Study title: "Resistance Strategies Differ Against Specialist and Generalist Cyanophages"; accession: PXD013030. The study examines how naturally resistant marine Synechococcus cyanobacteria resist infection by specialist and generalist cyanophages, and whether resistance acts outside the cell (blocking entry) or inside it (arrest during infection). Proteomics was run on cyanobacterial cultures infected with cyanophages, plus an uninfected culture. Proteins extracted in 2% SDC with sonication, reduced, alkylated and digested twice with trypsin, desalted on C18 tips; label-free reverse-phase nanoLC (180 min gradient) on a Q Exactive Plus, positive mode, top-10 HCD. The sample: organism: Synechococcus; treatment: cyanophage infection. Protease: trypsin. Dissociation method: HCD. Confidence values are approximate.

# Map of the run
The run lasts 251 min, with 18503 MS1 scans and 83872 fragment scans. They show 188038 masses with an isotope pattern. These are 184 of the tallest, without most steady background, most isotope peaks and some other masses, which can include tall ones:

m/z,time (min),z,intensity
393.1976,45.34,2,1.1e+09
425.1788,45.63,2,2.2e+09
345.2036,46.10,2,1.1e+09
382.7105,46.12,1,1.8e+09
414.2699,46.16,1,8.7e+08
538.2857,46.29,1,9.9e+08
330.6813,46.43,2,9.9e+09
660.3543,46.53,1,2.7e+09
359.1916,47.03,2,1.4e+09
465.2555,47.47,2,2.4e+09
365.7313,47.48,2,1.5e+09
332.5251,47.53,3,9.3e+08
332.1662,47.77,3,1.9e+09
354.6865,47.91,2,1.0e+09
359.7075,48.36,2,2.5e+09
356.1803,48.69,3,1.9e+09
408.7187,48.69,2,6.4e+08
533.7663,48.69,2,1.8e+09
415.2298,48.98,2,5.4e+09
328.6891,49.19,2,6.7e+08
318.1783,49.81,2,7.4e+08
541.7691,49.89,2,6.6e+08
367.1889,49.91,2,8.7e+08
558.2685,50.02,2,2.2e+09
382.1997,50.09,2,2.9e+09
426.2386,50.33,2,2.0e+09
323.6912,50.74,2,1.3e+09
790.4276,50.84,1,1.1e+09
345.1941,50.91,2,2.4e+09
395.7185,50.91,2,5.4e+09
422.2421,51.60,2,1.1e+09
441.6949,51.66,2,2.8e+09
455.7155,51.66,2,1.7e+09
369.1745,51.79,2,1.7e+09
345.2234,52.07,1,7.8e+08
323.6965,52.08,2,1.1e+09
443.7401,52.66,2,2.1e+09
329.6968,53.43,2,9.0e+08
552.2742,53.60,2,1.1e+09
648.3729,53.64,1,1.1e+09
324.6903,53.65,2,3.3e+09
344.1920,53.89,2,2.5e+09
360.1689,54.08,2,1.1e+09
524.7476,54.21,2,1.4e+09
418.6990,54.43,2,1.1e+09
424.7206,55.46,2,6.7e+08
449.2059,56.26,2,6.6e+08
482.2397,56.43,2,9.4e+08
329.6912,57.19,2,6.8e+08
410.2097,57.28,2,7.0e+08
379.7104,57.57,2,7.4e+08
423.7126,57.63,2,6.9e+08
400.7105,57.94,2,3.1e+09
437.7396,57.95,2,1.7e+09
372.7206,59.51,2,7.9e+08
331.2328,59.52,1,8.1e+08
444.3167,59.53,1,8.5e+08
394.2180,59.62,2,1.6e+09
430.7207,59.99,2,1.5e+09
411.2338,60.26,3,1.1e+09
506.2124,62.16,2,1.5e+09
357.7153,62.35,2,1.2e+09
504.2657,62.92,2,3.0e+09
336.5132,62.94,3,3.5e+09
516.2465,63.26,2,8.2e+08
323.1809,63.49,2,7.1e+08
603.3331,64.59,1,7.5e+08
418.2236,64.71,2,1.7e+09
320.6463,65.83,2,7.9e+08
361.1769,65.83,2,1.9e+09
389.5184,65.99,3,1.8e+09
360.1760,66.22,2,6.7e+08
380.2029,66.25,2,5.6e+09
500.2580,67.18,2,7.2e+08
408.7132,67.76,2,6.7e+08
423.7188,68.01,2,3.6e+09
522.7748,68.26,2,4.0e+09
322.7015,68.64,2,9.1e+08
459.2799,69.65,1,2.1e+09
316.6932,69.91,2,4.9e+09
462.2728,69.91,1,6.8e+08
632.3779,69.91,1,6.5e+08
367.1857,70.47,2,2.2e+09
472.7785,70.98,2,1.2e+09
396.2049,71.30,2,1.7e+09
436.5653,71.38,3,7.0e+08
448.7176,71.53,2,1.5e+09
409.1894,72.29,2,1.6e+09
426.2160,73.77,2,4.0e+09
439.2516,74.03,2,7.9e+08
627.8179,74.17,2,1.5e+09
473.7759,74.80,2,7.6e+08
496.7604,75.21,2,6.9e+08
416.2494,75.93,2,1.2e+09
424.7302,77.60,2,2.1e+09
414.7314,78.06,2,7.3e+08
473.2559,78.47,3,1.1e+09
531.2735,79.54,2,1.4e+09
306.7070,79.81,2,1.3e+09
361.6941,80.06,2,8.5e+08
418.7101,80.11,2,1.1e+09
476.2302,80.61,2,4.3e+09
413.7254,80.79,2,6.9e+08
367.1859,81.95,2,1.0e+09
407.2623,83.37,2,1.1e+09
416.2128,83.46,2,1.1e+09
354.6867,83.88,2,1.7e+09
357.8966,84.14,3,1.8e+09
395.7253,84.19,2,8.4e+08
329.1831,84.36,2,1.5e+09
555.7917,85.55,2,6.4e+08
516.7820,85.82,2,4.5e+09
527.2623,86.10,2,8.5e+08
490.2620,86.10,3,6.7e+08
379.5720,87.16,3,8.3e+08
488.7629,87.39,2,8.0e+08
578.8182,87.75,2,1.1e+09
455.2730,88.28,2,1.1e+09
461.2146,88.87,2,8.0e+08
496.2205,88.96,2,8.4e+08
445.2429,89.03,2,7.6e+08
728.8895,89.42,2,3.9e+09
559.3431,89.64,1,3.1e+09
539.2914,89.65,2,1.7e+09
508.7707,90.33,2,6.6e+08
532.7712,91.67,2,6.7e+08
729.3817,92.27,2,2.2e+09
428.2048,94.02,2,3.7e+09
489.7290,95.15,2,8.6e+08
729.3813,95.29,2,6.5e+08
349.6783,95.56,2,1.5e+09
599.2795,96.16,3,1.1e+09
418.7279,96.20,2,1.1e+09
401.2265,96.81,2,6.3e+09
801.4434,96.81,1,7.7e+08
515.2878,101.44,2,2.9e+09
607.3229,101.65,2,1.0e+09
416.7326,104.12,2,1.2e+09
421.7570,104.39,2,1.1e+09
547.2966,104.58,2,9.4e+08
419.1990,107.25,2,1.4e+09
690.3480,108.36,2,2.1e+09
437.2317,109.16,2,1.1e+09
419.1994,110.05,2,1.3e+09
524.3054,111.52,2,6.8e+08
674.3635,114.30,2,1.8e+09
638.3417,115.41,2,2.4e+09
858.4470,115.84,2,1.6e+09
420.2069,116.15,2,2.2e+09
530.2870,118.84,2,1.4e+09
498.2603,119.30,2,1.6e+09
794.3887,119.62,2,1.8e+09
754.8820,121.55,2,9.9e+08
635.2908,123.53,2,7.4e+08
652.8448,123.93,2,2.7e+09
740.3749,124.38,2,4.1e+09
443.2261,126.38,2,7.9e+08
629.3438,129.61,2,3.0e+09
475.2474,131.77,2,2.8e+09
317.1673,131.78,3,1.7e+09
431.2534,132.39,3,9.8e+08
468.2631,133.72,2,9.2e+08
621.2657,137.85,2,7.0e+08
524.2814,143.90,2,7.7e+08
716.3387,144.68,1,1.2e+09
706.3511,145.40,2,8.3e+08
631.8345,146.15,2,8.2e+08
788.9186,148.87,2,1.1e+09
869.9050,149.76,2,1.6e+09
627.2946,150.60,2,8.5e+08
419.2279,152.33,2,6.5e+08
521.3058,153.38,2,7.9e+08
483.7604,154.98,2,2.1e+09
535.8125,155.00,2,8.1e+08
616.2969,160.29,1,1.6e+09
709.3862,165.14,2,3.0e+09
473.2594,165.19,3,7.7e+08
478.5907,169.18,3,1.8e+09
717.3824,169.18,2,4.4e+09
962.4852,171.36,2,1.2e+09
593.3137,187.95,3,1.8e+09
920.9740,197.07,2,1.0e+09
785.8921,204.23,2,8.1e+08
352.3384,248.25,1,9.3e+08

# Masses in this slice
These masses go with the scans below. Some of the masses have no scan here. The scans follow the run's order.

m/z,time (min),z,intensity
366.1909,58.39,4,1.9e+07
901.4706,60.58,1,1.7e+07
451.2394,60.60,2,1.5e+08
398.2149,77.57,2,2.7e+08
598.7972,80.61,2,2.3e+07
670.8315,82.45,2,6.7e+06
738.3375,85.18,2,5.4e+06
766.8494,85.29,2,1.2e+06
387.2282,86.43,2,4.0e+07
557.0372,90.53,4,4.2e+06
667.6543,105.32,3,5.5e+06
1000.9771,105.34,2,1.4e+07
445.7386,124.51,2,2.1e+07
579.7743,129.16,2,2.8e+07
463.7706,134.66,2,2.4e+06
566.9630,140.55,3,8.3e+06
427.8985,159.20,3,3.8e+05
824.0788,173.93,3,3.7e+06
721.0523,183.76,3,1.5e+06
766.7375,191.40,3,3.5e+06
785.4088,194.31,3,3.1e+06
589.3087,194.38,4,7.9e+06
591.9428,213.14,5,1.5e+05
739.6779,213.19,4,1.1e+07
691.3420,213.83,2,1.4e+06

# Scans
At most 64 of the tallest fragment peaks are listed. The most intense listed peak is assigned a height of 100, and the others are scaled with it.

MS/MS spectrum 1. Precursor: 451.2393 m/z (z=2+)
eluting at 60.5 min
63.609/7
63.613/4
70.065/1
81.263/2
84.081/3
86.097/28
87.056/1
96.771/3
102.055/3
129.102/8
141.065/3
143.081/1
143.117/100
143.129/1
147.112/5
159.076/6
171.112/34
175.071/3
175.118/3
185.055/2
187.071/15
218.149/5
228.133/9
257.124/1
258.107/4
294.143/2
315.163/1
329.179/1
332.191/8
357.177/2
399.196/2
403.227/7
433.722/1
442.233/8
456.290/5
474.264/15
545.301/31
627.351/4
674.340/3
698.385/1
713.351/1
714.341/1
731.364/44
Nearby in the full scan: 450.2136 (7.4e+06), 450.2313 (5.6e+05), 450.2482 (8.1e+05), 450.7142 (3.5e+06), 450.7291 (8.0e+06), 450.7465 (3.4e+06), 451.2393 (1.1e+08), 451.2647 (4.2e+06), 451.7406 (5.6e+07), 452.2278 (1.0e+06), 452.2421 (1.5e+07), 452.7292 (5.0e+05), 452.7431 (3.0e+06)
Marked peaks: 147.112 (y1) | 218.149 (y2) | 332.191 (y3) | 403.227 (y4) | 474.264 (y5) | 545.301 (y6) | 674.340 (y7) | 731.364 (y8) | 171.112 (b2) | 228.133 (b3) | 357.177 (b4) | 129.102 (y1-H2O) | 315.163 (y3-NH3) | 713.351 (y8-H2O) | 714.341 (y8-NH3) | 143.117 (a2) | 329.179 (a4) | 442.233 (precursor-H2O^2) | 143.081 (internal AA) | 159.076 (internal GE-CO) | 187.071 (internal GE) | 257.124 (internal AAN) | 258.107 (internal GEA) | 84.081 (K-NH3 immonium) | 86.097 (L/I immonium) | 87.056 (N immonium) | 102.055 (E immonium)
Candidate: GLGEAAANAK, probability 99%

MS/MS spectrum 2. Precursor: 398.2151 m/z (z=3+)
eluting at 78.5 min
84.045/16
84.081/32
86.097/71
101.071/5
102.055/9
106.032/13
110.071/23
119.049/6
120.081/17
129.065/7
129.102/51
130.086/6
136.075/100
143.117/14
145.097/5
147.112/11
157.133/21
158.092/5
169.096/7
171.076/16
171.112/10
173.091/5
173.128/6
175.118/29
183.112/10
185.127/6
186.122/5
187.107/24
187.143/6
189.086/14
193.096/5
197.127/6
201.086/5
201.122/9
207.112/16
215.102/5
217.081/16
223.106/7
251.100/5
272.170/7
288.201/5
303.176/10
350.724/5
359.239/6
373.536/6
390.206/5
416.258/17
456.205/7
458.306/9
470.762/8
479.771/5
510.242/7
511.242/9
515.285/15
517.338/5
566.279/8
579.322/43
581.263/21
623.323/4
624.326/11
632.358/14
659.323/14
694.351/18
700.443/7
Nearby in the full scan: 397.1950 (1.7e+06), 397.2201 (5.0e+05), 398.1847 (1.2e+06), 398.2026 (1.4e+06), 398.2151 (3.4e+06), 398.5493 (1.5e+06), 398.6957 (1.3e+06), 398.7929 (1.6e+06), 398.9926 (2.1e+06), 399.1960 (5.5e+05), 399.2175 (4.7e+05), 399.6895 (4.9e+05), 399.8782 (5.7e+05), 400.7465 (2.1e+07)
Marked peaks: 175.118 (y1) | 288.201 (y2) | 359.239 (y3) | 458.306 (y4) | 700.443 (y6) | 350.724 (y6^2) | 479.771 (y8^2) | 515.285 (y9^2) | 158.092 (y1-NH3) | 470.762 (y8-H2O^2) | 207.112 (a2) | 84.045 (E-H2O immonium) | 86.097 (L/I immonium) | 102.055 (E immonium) | 136.075 (Y immonium)
Candidate: YAEEGK[Carbamidomethyl]VALR, probability 75% / other, probability 25%

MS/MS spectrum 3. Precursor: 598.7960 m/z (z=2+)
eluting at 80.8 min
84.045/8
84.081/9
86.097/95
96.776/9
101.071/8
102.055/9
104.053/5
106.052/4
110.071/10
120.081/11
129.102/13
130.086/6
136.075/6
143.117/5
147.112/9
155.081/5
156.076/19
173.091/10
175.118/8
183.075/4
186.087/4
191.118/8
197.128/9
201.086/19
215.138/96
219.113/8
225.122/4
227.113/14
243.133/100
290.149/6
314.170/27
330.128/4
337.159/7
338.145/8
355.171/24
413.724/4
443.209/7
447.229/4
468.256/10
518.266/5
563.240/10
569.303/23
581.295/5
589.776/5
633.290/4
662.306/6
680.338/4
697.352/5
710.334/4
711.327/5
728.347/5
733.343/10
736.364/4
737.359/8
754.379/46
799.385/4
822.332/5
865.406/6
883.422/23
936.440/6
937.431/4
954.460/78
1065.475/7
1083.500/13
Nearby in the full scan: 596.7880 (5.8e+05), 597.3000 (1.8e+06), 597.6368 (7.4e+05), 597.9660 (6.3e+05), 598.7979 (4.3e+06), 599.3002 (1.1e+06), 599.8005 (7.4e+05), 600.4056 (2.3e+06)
Marked peaks: 156.076 (y1) | 227.113 (y2) | 355.171 (y3) | 468.256 (y4) | 569.303 (y5) | 754.379 (y7) | 883.422 (y8) | 954.460 (y9) | 1083.500 (y10) | 243.133 (b2) | 314.170 (b3) | 443.209 (b4) | 337.159 (y3-H2O) | 338.145 (y3-NH3) | 680.338 (y6-NH3) | 736.364 (y7-H2O) | 737.359 (y7-NH3) | 865.406 (y8-H2O) | 936.440 (y9-H2O) | 937.431 (y9-NH3) | 225.122 (b2-H2O) | 711.327 (b7-H2O) | 215.138 (a2) | 173.091 (internal EA-CO) | 183.075 (internal EA-H2O) | 186.087 (internal GQ) | 201.086 (internal EA) | 330.128 (internal EAE) | 84.045 (E-H2O immonium) | 86.097 (L/I immonium) | 101.071 (Q immonium) | 102.055 (E immonium) | 110.071 (H immonium)
Candidate: IEAEGQTIQAH, probability 99%

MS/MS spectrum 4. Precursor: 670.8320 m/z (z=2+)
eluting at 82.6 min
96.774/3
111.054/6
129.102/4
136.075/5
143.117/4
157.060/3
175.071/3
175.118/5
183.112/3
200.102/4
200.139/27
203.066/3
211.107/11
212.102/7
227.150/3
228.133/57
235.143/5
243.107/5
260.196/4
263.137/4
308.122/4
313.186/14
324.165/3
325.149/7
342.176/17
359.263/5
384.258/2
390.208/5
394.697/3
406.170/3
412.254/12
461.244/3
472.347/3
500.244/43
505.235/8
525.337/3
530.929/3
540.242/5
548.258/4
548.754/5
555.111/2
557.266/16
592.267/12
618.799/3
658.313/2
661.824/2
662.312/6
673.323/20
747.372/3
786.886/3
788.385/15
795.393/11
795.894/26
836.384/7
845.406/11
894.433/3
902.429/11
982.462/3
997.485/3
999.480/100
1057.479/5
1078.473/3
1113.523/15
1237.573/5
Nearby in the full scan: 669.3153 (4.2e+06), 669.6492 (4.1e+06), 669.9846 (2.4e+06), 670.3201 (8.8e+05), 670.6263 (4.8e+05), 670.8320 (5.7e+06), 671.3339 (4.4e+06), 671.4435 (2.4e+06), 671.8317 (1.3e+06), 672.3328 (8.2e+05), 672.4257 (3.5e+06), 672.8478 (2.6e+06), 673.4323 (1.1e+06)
Marked peaks: 175.118 (y1) | 390.208 (y3) | 505.235 (y4) | 592.267 (y5) | 788.385 (y7) | 394.697 (y7^2) | 845.406 (y8) | 902.429 (y9) | 999.480 (y10) | 500.244 (y10^2) | 1113.523 (y11) | 557.266 (y11^2) | 228.133 (b2) | 342.176 (b3) | 673.323 (y6-H2O) | 982.462 (y10-NH3) | 548.258 (y11-H2O^2) | 548.754 (y11-NH3^2) | 211.107 (b2-NH3) | 324.165 (b3-H2O) | 325.149 (b3-NH3) | 200.139 (a2) | 661.824 (precursor-H2O^2) | 662.312 (precursor-NH3^2) | 175.071 (internal SD-CO) | 203.066 (internal SD) | 212.102 (internal NP)
Candidate: NLNPGGPVSDTNR, probability 99%

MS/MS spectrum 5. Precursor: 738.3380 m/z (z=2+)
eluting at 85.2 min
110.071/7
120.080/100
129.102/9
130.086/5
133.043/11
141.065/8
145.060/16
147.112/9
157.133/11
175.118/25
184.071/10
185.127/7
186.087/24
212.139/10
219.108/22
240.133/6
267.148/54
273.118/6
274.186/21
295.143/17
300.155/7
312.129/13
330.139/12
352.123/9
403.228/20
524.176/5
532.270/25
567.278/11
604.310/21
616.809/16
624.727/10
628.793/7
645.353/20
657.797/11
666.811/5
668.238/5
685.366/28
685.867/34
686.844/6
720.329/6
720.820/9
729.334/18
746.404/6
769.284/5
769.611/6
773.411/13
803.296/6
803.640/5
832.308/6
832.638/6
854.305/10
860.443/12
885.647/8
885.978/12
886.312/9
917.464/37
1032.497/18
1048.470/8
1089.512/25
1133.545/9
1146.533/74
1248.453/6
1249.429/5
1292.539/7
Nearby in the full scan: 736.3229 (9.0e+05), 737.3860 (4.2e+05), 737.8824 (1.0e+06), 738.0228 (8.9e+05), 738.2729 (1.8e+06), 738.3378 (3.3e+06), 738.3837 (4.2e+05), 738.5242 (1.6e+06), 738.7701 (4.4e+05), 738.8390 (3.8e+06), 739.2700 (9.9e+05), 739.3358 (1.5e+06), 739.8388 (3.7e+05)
Marked peaks: 175.118 (y1) | 274.186 (y2) | 403.228 (y3) | 532.270 (y4) | 645.353 (y5) | 773.411 (y6) | 860.443 (y7) | 917.464 (y8) | 1032.497 (y9) | 1089.512 (y10) | 1146.533 (y11) | 145.060 (b2) | 330.139 (b4) | 628.793 (y12-H2O^2) | 657.797 (y13-NH3^2) | 184.071 (b3-H2O) | 312.129 (b4-H2O) | 729.334 (precursor-H2O^2) | 273.118 (internal SGQ)
Candidate: GSGQGGDGSQLEEVR, probability 99%

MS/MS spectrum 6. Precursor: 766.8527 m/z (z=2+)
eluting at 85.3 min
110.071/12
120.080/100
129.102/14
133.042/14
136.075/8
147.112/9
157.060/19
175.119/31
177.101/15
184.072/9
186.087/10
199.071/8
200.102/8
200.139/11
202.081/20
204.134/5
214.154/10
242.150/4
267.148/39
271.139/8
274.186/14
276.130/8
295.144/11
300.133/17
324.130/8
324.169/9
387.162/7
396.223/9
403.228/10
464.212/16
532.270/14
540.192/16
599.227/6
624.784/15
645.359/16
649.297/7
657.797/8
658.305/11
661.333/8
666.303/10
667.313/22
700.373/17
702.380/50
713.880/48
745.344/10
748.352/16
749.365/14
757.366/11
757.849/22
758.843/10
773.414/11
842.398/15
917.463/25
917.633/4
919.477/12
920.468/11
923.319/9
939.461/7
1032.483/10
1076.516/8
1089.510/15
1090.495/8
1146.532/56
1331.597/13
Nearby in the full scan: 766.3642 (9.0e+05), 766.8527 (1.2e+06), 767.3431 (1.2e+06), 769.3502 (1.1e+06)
Relative to scan 5, this peptide measures about 57.03 Da heavier. Shared peaks include scan 5's y3, y4, y5, y6, y8, y9, y10 and y11. Shifted by that mass: that scan's b4 to 387.162.
Marked peaks: 175.119 (y1) | 274.186 (y2) | 403.228 (y3) | 532.270 (y4) | 645.359 (y5) | 773.414 (y6) | 917.463 (y8) | 1032.483 (y9) | 1089.510 (y10) | 1146.532 (y11) | 1331.597 (y13) | 666.303 (y13^2) | 202.081 (b2) | 387.162 (b4) | 657.797 (y13-NH3^2) | 184.072 (b2-H2O) | 757.849 (precursor-H2O^2) | 658.305 (y13-NH3^2 13C)
Candidate: [Carbamidomethyl]-GSGQGGDGSQLEEVR, probability 65% / other, probability 35%

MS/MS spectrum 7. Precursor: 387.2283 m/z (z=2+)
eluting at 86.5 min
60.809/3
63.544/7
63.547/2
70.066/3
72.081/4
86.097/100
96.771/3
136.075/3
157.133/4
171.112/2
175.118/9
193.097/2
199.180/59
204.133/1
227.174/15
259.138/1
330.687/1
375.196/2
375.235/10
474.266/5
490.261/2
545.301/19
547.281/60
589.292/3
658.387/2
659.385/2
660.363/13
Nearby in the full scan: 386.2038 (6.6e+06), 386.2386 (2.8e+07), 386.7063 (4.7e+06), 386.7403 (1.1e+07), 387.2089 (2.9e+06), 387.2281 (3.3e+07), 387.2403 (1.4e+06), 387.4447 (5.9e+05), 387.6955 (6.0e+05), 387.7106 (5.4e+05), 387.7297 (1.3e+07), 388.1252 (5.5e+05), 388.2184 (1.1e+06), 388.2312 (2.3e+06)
Marked peaks: 175.118 (y1) | 375.235 (y3) | 490.261 (y4) | 547.281 (y5) | 660.363 (y6) | 330.687 (y6^2) | 227.174 (b2) | 259.138 (y2-NH3) | 199.180 (a2) | 171.112 (internal LG) | 72.081 (V immonium) | 86.097 (L/I immonium)
Candidate: LLGDVTR, probability 99%

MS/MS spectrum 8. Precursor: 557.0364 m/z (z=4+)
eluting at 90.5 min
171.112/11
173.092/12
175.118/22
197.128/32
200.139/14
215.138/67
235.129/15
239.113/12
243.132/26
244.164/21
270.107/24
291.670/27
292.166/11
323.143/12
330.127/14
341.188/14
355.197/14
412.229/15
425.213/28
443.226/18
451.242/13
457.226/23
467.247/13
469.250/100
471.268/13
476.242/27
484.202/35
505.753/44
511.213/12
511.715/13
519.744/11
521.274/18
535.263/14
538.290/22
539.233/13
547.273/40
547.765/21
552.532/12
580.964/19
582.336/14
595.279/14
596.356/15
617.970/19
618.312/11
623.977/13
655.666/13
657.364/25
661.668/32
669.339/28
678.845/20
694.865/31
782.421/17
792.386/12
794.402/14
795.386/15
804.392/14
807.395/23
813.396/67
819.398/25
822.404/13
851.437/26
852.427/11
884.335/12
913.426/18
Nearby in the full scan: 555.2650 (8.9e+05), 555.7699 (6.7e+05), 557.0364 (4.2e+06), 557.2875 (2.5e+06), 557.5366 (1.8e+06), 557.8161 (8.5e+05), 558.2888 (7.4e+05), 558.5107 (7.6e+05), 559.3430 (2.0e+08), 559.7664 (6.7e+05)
Marked peaks: 341.188 (y3) | 412.229 (y4) | 469.250 (y5) | 235.129 (y5^2) | 582.336 (y6) | 291.670 (y6^2) | 851.437 (y9) | 694.865 (y14^2) | 547.273 (y16^3) | 580.964 (y17^3) | 623.977 (y18^3) | 661.668 (y19^3) | 243.132 (b2) | 822.404 (b15^2) | 467.247 (b4-H2O) | 819.398 (b7-H2O) | 678.845 (b12-H2O^2) | 813.396 (b15-H2O^2) | 215.138 (a2) | 552.532 (precursor-H2O^4) | 171.112 (internal LG) | 239.113 (internal TH) | 270.107 (internal PGD) | 323.143 (internal GAGH)
Candidate: EILETHNPPK[Carbamidomethyl]GTPGDLGAGHK, probability 65% / other, probability 35%

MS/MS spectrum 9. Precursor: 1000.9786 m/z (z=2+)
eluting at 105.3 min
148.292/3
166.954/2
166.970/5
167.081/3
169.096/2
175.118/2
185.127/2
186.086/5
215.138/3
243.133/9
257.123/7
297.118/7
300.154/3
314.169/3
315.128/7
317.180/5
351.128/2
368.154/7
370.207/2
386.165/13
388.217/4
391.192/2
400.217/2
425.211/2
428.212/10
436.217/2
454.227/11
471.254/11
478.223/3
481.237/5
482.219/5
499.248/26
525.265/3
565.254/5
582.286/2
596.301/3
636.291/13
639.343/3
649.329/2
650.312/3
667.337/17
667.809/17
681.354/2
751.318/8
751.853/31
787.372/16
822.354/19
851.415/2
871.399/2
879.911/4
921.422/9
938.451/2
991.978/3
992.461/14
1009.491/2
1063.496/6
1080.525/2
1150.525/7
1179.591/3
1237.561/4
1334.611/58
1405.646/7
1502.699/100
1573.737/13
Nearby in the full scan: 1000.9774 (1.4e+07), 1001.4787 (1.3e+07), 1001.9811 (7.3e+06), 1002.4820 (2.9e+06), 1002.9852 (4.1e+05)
Marked peaks: 175.118 (y1) | 391.192 (y3) | 478.223 (y4) | 565.254 (y5) | 636.291 (y6) | 751.318 (y7) | 822.354 (y8) | 921.422 (y9) | 992.461 (y10) | 1063.496 (y11) | 1150.525 (y12) | 1237.561 (y13) | 1334.611 (y14) | 667.809 (y14^2) | 1405.646 (y15) | 1502.699 (y16) | 751.853 (y16^2) | 1573.737 (y17) | 787.372 (y17^2) | 879.911 (y19^2) | 243.133 (b2) | 300.154 (b3) | 428.212 (b4) | 499.248 (b5) | 596.301 (b6) | 667.337 (b7) | 851.415 (b9) | 938.451 (b10) | 1009.491 (b11) | 1080.525 (b12) | 1179.591 (b13) | 871.399 (y19-NH3^2) | 481.237 (b5-H2O) | 482.219 (b5-NH3) | 649.329 (b7-H2O) | 650.312 (b7-NH3) | 215.138 (a2) | 400.217 (a4) | 471.254 (a5) | 639.343 (a7) | 169.096 (internal AP) | 186.086 (internal GQ) | 257.123 (internal GQA) | 297.118 (internal EGQ-H2O) | 315.128 (internal EGQ) | 386.165 (internal EGQA)
Candidate: LEGQAPAPSSAAVADASSSER, probability 99%

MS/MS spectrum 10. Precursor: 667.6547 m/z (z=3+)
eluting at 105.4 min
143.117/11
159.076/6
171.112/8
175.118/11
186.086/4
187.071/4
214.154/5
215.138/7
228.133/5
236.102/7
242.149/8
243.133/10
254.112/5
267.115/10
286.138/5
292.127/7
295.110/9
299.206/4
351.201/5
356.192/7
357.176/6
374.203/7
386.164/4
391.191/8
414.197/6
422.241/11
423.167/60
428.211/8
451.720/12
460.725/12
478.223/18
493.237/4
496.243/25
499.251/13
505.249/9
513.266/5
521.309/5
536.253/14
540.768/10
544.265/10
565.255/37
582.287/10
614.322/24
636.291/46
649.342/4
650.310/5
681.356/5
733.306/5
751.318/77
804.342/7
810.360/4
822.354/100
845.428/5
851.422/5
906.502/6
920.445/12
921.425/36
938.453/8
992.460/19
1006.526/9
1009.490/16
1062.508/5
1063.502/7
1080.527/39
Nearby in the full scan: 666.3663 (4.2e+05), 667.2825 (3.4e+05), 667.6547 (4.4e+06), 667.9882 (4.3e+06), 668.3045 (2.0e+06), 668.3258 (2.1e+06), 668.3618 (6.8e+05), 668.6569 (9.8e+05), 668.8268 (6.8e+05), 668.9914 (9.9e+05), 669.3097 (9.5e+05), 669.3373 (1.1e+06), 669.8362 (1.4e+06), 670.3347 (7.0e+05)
Same neutral mass as scan 9, in a different charge state and at about the same time. Shared peaks include scan 9's y4, y5, y6, y7, y8, y9, y10 and y11.
Marked peaks: 175.118 (y1) | 391.191 (y3) | 478.223 (y4) | 565.255 (y5) | 636.291 (y6) | 751.318 (y7) | 822.354 (y8) | 921.425 (y9) | 992.460 (y10) | 1063.502 (y11) | 243.133 (b2) | 428.211 (b4) | 499.251 (b5) | 851.422 (b9) | 938.453 (b10) | 1009.490 (b11) | 1080.527 (b12) | 733.306 (y7-H2O) | 804.342 (y8-H2O) | 650.310 (b7-NH3) | 920.445 (b10-H2O) | 1062.508 (b12-H2O) | 215.138 (a2) | 143.117 (internal AV-CO) | 159.076 (internal SA) | 171.112 (internal AV) | 186.086 (internal GQ) | 187.071 (internal EG) | 242.149 (internal AAV) | 286.138 (internal VAD) | 357.176 (internal AVAD) | 386.164 (internal EGQA) | 414.197 (internal PSSAA) | 513.266 (internal PSSAAV)
Candidate: LEGQAPAPSSAAVADASSSER, probability 99%

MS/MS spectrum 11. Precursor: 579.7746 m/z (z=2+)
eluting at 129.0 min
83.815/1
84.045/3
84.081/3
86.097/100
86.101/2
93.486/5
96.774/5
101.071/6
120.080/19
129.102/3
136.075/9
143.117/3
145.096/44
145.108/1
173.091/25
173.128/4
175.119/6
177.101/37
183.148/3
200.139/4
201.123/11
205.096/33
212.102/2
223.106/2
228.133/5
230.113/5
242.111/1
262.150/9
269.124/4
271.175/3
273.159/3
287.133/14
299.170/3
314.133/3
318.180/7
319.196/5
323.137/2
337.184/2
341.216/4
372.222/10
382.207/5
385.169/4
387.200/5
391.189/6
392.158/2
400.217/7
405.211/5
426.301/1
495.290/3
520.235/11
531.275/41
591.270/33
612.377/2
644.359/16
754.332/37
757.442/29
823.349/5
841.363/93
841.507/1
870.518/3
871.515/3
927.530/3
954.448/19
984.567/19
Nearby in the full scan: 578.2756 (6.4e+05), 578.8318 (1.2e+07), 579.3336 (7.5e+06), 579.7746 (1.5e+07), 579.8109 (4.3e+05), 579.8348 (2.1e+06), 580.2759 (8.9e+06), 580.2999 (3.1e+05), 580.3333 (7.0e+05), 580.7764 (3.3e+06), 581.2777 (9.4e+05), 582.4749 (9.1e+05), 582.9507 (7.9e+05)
Marked peaks: 175.119 (y1) | 262.150 (y2) | 391.189 (y3) | 520.235 (y4) | 591.270 (y5) | 754.332 (y6) | 841.363 (y7) | 954.448 (y8) | 205.096 (b2) | 318.180 (b3) | 405.211 (b4) | 287.133 (y5-H2O^2) | 823.349 (y7-H2O) | 387.200 (b4-H2O) | 177.101 (a2) | 173.128 (internal IS-CO) | 201.123 (internal IS) | 84.045 (E-H2O immonium) | 86.097 (L/I immonium) | 120.080 (F immonium) | 136.075 (Y immonium)
Candidate: GFISYAEESR, probability 99%

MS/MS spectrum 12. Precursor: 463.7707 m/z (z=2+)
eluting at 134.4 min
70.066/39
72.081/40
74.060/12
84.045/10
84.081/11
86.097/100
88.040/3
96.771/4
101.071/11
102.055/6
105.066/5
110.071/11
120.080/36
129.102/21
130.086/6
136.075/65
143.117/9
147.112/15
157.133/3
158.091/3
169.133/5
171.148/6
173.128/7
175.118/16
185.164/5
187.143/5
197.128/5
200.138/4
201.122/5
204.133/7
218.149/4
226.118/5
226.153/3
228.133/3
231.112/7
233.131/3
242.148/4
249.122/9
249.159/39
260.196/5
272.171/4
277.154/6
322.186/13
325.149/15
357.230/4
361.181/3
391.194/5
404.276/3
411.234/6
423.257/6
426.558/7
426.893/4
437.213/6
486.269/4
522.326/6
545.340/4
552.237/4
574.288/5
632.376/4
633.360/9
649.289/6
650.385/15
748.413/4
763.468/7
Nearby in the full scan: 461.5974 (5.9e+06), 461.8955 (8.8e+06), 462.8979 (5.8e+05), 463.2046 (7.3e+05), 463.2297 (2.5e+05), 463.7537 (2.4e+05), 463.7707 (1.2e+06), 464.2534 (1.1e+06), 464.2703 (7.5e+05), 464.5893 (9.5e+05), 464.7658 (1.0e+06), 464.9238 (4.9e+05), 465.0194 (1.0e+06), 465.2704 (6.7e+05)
Marked peaks: 147.112 (y1) | 260.196 (y2) | 423.257 (y3) | 522.326 (y4) | 650.385 (y5) | 763.468 (y6) | 277.154 (b2) | 129.102 (y1-H2O) | 130.086 (y1-NH3) | 633.360 (y5-NH3) | 486.269 (b4-H2O) | 249.159 (a2) | 200.138 (internal QV-CO) | 228.133 (internal QV) | 242.148 (internal LQ) | 391.194 (internal QVY) | 72.081 (V immonium) | 84.045 (Q-NH3 immonium) | 84.081 (K-NH3 immonium) | 86.097 (L/I immonium) | 101.071 (Q immonium) | 136.075 (Y immonium)
Candidate: YLQVYLK, probability 99%

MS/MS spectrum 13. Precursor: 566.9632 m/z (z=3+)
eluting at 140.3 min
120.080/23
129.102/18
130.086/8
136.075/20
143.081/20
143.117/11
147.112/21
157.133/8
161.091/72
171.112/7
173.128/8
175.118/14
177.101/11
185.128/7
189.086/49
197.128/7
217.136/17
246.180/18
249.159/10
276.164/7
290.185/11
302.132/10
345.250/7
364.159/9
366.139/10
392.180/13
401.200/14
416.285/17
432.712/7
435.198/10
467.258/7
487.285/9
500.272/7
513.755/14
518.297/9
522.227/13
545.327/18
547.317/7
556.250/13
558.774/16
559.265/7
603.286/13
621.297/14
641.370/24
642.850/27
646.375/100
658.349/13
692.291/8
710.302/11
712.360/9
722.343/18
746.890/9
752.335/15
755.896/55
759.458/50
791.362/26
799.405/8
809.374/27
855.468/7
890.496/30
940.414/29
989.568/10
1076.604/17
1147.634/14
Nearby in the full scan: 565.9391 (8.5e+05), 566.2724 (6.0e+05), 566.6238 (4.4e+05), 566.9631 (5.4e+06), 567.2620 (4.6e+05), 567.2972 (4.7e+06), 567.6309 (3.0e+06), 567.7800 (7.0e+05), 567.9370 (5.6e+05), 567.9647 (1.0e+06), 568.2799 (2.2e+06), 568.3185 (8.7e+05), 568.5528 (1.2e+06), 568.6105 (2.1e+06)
Marked peaks: 147.112 (y1) | 246.180 (y2) | 345.250 (y3) | 173.128 (y3^2) | 416.285 (y4) | 545.327 (y5) | 646.375 (y6) | 759.458 (y7) | 890.496 (y8) | 989.568 (y9) | 1076.604 (y10) | 1147.634 (y11) | 642.850 (y12^2) | 755.896 (y14^2) | 799.405 (y15^2) | 189.086 (b2) | 710.302 (b7) | 809.374 (b8) | 940.414 (b9) | 129.102 (y1-H2O) | 130.086 (y1-NH3) | 746.890 (y14-H2O^2) | 692.291 (b7-H2O) | 791.362 (b8-H2O) | 161.091 (a2) | 143.117 (internal AV-CO) | 171.112 (internal AV) | 302.132 (internal TEA) | 364.159 (internal PEH) | 401.200 (internal TEAV) | 435.198 (internal PEHA) | 522.227 (internal PEHAS) | 621.297 (internal PEHASV)
Candidate: TSPEHASVMITEAVVK, probability 99%

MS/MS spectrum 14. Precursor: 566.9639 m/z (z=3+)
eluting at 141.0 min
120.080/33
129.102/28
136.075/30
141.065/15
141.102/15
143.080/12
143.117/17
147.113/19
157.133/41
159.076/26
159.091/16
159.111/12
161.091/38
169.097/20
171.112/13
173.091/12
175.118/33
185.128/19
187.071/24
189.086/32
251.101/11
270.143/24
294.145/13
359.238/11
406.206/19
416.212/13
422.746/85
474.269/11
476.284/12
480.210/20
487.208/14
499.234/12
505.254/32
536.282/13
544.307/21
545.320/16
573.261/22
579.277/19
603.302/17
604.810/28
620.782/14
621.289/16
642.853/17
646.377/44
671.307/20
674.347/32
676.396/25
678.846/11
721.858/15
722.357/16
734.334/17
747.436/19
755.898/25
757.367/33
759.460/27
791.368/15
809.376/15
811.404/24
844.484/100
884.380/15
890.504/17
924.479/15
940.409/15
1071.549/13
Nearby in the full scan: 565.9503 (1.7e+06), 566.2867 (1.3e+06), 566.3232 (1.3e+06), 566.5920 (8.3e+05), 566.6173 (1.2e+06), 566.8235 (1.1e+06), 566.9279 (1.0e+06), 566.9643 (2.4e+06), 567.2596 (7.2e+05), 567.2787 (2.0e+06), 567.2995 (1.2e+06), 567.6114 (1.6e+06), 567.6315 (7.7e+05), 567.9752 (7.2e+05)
Same precursor as scan 13. Shared peaks include scan 13's b8, b9, y1, y6, y7, y8, y12^2 and y14^2.
Marked peaks: 147.113 (y1) | 646.377 (y6) | 759.460 (y7) | 890.504 (y8) | 642.853 (y12^2) | 755.898 (y14^2) | 189.086 (b2) | 809.376 (b8) | 940.409 (b9) | 129.102 (y1-H2O) | 791.368 (b8-H2O) | 161.091 (a2)
Candidate: TSPEHASVMITEAVVK, probability 90%
Probable second peptide in the scan: ADASFHFIHAEDIAR (3+), giving 175.118 (y1) | 187.071 (b2) | 359.238 (y3) | 474.269 (y4) | 674.347 (y6) | 811.404 (y7) | 1071.549 (y9)

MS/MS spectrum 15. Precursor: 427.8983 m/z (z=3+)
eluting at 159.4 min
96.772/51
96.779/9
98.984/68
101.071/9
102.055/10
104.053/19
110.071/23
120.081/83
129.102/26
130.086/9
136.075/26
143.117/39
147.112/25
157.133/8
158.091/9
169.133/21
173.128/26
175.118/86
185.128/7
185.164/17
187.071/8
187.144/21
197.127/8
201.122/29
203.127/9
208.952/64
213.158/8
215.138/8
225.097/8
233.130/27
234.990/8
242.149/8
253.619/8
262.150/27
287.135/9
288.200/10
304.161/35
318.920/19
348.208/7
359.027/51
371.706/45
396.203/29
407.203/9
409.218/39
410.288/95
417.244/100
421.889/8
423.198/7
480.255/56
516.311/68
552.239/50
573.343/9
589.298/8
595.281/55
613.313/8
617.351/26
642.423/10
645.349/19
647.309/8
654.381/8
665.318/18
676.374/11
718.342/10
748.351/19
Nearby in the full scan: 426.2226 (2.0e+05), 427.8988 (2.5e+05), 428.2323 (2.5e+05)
Marked peaks: 175.118 (y1) | 304.161 (y2) | 417.244 (y3) | 516.311 (y4) | 423.198 (b4) | 552.239 (b5) | 665.318 (b6) | 158.091 (y1-NH3) | 287.135 (y2-NH3) | 647.309 (b6-H2O) | 748.351 (b7-H2O) | 225.097 (a2) | 421.889 (precursor-H2O^3) | 102.055 (E immonium) | 110.071 (H immonium)
Candidate: N[Deamidated]HGLELTVLER, probability 98%

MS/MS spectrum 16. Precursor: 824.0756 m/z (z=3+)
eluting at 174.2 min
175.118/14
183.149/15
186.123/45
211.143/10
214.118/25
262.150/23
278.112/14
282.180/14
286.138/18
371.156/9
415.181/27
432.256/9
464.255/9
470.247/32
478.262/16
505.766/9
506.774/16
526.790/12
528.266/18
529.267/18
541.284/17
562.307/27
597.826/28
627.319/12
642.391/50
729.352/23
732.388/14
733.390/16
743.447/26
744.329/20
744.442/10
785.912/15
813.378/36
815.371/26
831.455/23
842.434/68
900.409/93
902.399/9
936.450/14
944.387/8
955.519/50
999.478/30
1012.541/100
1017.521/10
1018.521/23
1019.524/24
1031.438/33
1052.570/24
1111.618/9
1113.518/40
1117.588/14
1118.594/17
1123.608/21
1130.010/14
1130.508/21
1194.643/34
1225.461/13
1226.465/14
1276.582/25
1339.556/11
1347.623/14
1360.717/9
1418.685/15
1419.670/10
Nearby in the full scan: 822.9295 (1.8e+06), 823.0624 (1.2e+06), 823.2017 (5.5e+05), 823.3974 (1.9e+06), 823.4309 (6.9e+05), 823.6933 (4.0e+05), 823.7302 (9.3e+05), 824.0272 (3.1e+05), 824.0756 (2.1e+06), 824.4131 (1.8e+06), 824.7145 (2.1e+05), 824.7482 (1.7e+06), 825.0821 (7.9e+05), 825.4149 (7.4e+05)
Marked peaks: 464.255 (y4) | 627.319 (y5) | 813.378 (y7) | 900.409 (y8) | 999.478 (y9) | 1113.518 (y10) | 1276.582 (y11) | 1347.623 (y12) | 729.352 (b6) | 842.434 (b7) | 470.247 (b8^2) | 1052.570 (b9) | 526.790 (b9^2) | 1123.608 (b10) | 562.307 (b10^2) | 1194.643 (b11) | 597.826 (b11^2) | 785.912 (b14^2) | 282.180 (internal PIA)
Candidate: LRNESELPIAAYNVSGEYSMVK, probability 99%

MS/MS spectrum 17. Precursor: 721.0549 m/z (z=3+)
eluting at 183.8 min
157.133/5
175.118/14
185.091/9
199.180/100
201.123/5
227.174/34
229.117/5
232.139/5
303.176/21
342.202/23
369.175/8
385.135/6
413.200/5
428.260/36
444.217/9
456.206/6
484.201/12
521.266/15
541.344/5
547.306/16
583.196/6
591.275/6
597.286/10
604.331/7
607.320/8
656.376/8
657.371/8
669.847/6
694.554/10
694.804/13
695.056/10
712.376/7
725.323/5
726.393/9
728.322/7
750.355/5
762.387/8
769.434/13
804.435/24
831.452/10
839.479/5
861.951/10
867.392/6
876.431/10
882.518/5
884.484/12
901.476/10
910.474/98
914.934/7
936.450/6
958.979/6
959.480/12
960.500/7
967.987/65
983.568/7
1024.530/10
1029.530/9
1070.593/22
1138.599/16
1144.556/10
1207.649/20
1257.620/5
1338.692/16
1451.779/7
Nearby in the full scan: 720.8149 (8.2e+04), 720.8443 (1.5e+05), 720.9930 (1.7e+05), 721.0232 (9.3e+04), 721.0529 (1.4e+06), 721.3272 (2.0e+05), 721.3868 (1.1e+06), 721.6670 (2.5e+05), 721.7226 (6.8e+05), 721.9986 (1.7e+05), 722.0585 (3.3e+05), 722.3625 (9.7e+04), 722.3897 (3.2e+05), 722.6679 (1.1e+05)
Marked peaks: 175.118 (y1) | 232.139 (y2) | 428.260 (y4) | 541.344 (y5) | 769.434 (y7) | 882.518 (y8) | 983.568 (y9) | 1070.593 (y10) | 1207.649 (y11) | 604.331 (y11^2) | 1338.692 (y12) | 669.847 (y12^2) | 1451.779 (y13) | 726.393 (y13^2) | 804.435 (y15^2) | 861.951 (y16^2) | 910.474 (y17^2) | 607.320 (y17^3) | 967.987 (y18^2) | 1024.530 (y19^2) | 227.174 (b2) | 342.202 (b3) | 901.476 (y17-H2O^2) | 958.979 (y18-H2O^2) | 959.480 (y18-NH3^2) | 199.180 (a2) | 201.123 (internal ID-CO) | 229.117 (internal ID) | 369.175 (internal PDGV) | 385.135 (internal DPDG)
Candidate: IIDPDGVIMHSTINNLPVGR, probability 99%

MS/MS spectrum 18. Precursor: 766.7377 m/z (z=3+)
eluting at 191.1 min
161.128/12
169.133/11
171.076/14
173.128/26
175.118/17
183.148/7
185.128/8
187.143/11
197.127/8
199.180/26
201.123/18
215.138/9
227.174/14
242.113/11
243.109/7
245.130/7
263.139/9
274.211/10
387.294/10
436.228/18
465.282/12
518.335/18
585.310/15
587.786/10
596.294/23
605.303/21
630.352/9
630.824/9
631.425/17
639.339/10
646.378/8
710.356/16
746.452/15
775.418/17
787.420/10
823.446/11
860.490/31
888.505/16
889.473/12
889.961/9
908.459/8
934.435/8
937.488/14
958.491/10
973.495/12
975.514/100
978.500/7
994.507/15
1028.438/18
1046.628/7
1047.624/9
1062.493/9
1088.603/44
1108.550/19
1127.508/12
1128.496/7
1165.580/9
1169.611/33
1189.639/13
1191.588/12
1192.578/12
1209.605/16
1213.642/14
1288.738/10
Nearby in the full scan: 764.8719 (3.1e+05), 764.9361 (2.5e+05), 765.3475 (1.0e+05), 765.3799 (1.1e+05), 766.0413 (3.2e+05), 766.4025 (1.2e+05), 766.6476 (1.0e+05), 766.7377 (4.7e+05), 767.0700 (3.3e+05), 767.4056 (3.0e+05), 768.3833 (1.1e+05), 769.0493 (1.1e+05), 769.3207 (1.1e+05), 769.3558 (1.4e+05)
Marked peaks: 175.118 (y1) | 787.420 (y7) | 889.473 (y17^2) | 630.824 (y12-H2O^2) | 201.123 (a2)
Candidate: EVYKALSIDAGTYVAGFSHLR isolated at M+1, probability 55% / other, probability 45%

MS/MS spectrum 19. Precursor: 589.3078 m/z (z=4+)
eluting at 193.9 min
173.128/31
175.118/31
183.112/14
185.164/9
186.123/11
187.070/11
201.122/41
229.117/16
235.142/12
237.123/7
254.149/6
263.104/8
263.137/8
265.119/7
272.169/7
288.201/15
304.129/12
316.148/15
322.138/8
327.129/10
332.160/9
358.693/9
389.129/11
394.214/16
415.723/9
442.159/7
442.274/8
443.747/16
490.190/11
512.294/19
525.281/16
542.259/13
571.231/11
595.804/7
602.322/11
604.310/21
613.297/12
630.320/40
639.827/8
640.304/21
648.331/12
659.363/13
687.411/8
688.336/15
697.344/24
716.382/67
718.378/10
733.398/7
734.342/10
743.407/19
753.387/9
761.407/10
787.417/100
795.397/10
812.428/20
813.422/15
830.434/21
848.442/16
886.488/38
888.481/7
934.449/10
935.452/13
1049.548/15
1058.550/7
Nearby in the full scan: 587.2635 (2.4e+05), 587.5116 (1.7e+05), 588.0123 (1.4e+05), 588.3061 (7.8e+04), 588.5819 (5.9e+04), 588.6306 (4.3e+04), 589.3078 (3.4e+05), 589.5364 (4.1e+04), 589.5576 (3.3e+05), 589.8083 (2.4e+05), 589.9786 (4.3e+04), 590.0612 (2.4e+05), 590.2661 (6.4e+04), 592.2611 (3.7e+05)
Marked peaks: 175.118 (y1) | 288.201 (y2) | 512.294 (y4) | 659.363 (y5) | 716.382 (y6) | 358.693 (y6^2) | 787.417 (y7) | 394.214 (y7^2) | 886.488 (y8) | 443.747 (y8^2) | 1049.548 (y9) | 525.281 (y9^2) | 604.310 (y11^2) | 639.827 (y12^2) | 697.344 (y13^2) | 229.117 (b2) | 648.331 (b5) | 761.407 (b6) | 848.442 (b7) | 595.804 (y11-NH3^2) | 688.336 (y13-H2O^2) | 630.320 (b5-H2O) | 743.407 (b6-H2O) | 830.434 (b7-H2O) | 415.723 (b7-H2O^2) | 1058.550 (b9-H2O) | 201.122 (a2) | 187.070 (internal DA) | 235.142 (internal VY-CO) | 237.123 (internal TY-CO) | 263.137 (internal VY) | 265.119 (internal TY) | 304.129 (internal GTY-H2O) | 316.148 (internal SID) | 322.138 (internal GTY)
Candidate: EVYK[Carbamidomethyl]ALSIDAGTYVAGFSHLR, probability 40% / [Carbamidomethyl]-EVYKALSIDAGTYVAGFSHLR, probability 30% / other, probability 30%

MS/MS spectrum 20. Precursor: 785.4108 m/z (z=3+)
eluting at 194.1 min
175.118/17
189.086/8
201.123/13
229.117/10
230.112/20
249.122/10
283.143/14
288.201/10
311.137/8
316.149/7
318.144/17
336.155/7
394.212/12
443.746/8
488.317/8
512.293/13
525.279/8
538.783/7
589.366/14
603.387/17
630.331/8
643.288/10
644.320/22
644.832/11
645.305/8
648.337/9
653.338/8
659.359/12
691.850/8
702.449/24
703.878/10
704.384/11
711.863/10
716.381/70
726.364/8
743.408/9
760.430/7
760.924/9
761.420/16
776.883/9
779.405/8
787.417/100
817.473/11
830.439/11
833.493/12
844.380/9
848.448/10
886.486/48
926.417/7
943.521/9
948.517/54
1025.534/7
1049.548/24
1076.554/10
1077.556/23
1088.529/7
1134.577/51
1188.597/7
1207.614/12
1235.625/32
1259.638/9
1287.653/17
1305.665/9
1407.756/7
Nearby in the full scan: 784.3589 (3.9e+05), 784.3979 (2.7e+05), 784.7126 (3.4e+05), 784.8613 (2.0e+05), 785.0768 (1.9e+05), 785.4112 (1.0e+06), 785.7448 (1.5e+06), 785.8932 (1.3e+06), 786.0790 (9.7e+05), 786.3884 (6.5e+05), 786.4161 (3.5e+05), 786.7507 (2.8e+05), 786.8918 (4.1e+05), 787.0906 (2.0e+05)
Marked peaks: 175.118 (y1) | 288.201 (y2) | 512.293 (y4) | 659.359 (y5) | 716.381 (y6) | 787.417 (y7) | 394.212 (y7^2) | 886.486 (y8) | 443.746 (y8^2) | 1049.548 (y9) | 525.279 (y9^2) | 1207.614 (y11) | 229.117 (b2) | 648.337 (b5) | 761.420 (b6) | 848.448 (b7) | 1076.554 (b9) | 538.783 (b9^2) | 1305.665 (b12) | 653.338 (b12^2) | 743.408 (b6-H2O) | 830.439 (b7-H2O) | 943.521 (b8-H2O) | 1287.653 (b12-H2O) | 201.123 (a2) | 779.405 (precursor-H2O^3) | 230.112 (internal AGT) | 316.149 (internal SID)
Candidate: EVYK[Carbamidomethyl]ALSIDAGTYVAGFSHLR, probability 65% / other, probability 35%

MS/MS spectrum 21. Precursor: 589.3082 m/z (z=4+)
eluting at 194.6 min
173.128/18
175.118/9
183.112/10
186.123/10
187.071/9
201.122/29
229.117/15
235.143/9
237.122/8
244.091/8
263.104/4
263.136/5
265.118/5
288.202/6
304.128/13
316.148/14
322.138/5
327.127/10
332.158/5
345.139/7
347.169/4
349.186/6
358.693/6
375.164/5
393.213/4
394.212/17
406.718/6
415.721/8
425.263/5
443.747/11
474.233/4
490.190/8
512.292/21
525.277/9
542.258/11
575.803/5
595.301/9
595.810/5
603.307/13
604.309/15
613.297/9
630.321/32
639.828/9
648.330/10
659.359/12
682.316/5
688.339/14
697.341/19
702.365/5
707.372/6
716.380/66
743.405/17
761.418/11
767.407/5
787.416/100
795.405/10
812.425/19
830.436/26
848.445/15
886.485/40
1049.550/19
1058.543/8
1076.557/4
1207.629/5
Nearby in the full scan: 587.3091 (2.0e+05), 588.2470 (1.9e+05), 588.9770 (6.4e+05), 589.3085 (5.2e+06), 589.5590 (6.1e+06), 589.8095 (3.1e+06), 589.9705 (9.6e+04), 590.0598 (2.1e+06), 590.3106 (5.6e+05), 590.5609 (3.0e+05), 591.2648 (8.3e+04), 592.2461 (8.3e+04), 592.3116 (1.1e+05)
Marked peaks: 175.118 (y1) | 288.202 (y2) | 425.263 (y3) | 512.292 (y4) | 659.359 (y5) | 716.380 (y6) | 358.693 (y6^2) | 787.416 (y7) | 394.212 (y7^2) | 886.485 (y8) | 443.747 (y8^2) | 1049.550 (y9) | 525.277 (y9^2) | 575.803 (y10^2) | 1207.629 (y11) | 604.309 (y11^2) | 639.828 (y12^2) | 697.341 (y13^2) | 229.117 (b2) | 648.330 (b5) | 761.418 (b6) | 848.445 (b7) | 1076.557 (b9) | 595.301 (y11-H2O^2) | 688.339 (y13-H2O^2) | 630.321 (b5-H2O) | 743.405 (b6-H2O) | 830.436 (b7-H2O) | 415.721 (b7-H2O^2) | 1058.543 (b9-H2O) | 201.122 (a2) | 187.071 (internal DA) | 235.143 (internal VY-CO) | 237.122 (internal TY-CO) | 244.091 (internal DAG) | 263.136 (internal VY) | 265.118 (internal TY) | 304.128 (internal GTY-H2O) | 316.148 (internal SID) | 322.138 (internal GTY) | 345.139 (internal DAGT) | 349.186 (internal YK[Carbamidomethyl])
Candidate: EVYK[Carbamidomethyl]ALSIDAGTYVAGFSHLR, probability 55% / [Carbamidomethyl]-EVYKALSIDAGTYVAGFSHLR, probability 10% / other, probability 35%

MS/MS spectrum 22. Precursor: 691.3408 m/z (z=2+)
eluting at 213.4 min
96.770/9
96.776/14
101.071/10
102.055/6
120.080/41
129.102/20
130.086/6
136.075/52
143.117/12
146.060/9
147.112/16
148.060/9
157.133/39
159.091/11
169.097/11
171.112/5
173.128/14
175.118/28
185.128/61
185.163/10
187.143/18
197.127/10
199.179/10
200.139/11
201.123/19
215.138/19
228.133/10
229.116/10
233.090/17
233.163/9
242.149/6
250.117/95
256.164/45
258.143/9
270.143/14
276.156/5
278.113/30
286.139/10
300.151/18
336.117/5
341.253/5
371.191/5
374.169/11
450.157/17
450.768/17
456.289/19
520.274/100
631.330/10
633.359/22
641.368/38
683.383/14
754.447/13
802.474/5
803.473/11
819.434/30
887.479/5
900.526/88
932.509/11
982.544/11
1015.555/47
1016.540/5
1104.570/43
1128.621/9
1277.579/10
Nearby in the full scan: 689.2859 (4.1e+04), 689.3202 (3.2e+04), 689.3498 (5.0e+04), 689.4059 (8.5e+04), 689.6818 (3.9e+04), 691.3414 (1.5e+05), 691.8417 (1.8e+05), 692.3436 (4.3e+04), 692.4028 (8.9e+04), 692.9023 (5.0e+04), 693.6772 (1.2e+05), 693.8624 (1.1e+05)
Marked peaks: 147.112 (y1) | 276.156 (y2) | 520.274 (y4) | 633.359 (y5) | 819.434 (y6) | 932.509 (y7) | 1104.570 (y9) | 278.113 (b2) | 450.157 (b4) | 129.102 (y1-H2O) | 130.086 (y1-NH3) | 258.143 (y2-H2O) | 250.117 (a2) | 286.139 (internal GDI) | 336.117 (internal YGD) | 374.169 (internal PFE) | 102.055 (E immonium) | 120.080 (F immonium) | 136.075 (Y immonium) | 159.091 (W immonium)
Candidate: NYGDIWLPFEK, probability 99%

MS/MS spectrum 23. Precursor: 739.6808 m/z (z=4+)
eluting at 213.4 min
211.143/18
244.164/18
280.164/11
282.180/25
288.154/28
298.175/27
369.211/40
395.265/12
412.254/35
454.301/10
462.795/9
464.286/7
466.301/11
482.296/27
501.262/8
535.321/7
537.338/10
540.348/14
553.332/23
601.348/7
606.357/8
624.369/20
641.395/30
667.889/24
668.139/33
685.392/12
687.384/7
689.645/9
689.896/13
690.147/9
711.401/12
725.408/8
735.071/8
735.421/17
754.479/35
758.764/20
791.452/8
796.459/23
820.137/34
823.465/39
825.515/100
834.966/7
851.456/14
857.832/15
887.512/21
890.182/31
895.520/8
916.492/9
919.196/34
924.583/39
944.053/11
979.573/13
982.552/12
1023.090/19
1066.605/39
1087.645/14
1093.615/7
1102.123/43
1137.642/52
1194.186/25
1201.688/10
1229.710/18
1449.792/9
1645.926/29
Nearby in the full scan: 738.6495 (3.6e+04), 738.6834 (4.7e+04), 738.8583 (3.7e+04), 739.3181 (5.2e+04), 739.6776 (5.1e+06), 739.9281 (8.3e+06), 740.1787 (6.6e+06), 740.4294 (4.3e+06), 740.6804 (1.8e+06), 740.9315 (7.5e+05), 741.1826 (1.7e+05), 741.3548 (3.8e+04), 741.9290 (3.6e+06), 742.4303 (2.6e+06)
Marked peaks: 244.164 (y2) | 412.254 (y4) | 540.348 (y5) | 641.395 (y6) | 754.479 (y7) | 825.515 (y8) | 924.583 (y9) | 462.795 (y9^2) | 1087.645 (y10) | 1201.688 (y11) | 601.348 (y11^2) | 1449.792 (y13) | 725.408 (y13^2) | 1645.926 (y15) | 823.465 (y15^2) | 887.512 (y16^2) | 944.053 (y17^2) | 979.573 (y18^2) | 1023.090 (y19^2) | 1066.605 (y20^2) | 711.401 (y20^3) | 1102.123 (y21^2) | 1137.642 (y22^2) | 758.764 (y22^3) | 1194.186 (y23^2) | 796.459 (y23^3) | 1229.710 (y24^2) | 820.137 (y24^3) | 857.832 (y25^3) | 890.182 (y26^3) | 667.889 (y26^4) | 919.196 (y27^3) | 689.645 (y27^4) | 288.154 (b3) | 298.175 (y3-NH3) | 624.369 (y6-NH3) | 535.321 (y10-H2O^2) | 1093.615 (y21-NH3^2) | 735.421 (precursor-NH3^4) | 211.143 (internal PL) | 282.180 (internal PLA) | 369.211 (internal SPLA) | 395.265 (internal PLAL) | 466.301 (internal PLALA) | 537.338 (internal PLALAA) | 668.139 (y26^4 13C) | 689.896 (y27^4 13C) | 690.147 (y27^4 13C2)
Candidate: TVSPLALAASSAIKPVTFNYVALTKPAPK, probability 99%

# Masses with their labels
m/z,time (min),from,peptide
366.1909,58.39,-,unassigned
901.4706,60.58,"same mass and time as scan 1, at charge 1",GLGEAAANAK
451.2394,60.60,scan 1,GLGEAAANAK
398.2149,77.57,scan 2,YAEEGK[Carbamidomethyl]VALR (uncertain)
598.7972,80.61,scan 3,IEAEGQTIQAH
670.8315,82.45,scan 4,NLNPGGPVSDTNR
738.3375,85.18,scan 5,GSGQGGDGSQLEEVR
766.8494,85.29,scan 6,[Carbamidomethyl]-GSGQGGDGSQLEEVR (uncertain)
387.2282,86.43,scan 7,LLGDVTR
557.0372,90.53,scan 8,EILETHNPPK[Carbamidomethyl]GTPGDLGAGHK (uncertain)
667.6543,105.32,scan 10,LEGQAPAPSSAAVADASSSER
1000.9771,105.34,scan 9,LEGQAPAPSSAAVADASSSER
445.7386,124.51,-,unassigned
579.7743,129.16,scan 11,GFISYAEESR
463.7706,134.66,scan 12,YLQVYLK
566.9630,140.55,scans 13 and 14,TSPEHASVMITEAVVK
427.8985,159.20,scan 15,N[Deamidated]HGLELTVLER
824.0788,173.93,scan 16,LRNESELPIAAYNVSGEYSMVK
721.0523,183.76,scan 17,IIDPDGVIMHSTINNLPVGR
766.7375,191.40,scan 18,EVYKALSIDAGTYVAGFSHLR isolated at M+1 (uncertain)
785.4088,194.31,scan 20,EVYK[Carbamidomethyl]ALSIDAGTYVAGFSHLR (uncertain)
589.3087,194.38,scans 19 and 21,EVYK[Carbamidomethyl]ALSIDAGTYVAGFSHLR (uncertain)
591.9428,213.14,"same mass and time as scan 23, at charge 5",TVSPLALAASSAIKPVTFNYVALTKPAPK
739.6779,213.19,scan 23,TVSPLALAASSAIKPVTFNYVALTKPAPK
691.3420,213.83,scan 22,NYGDIWLPFEK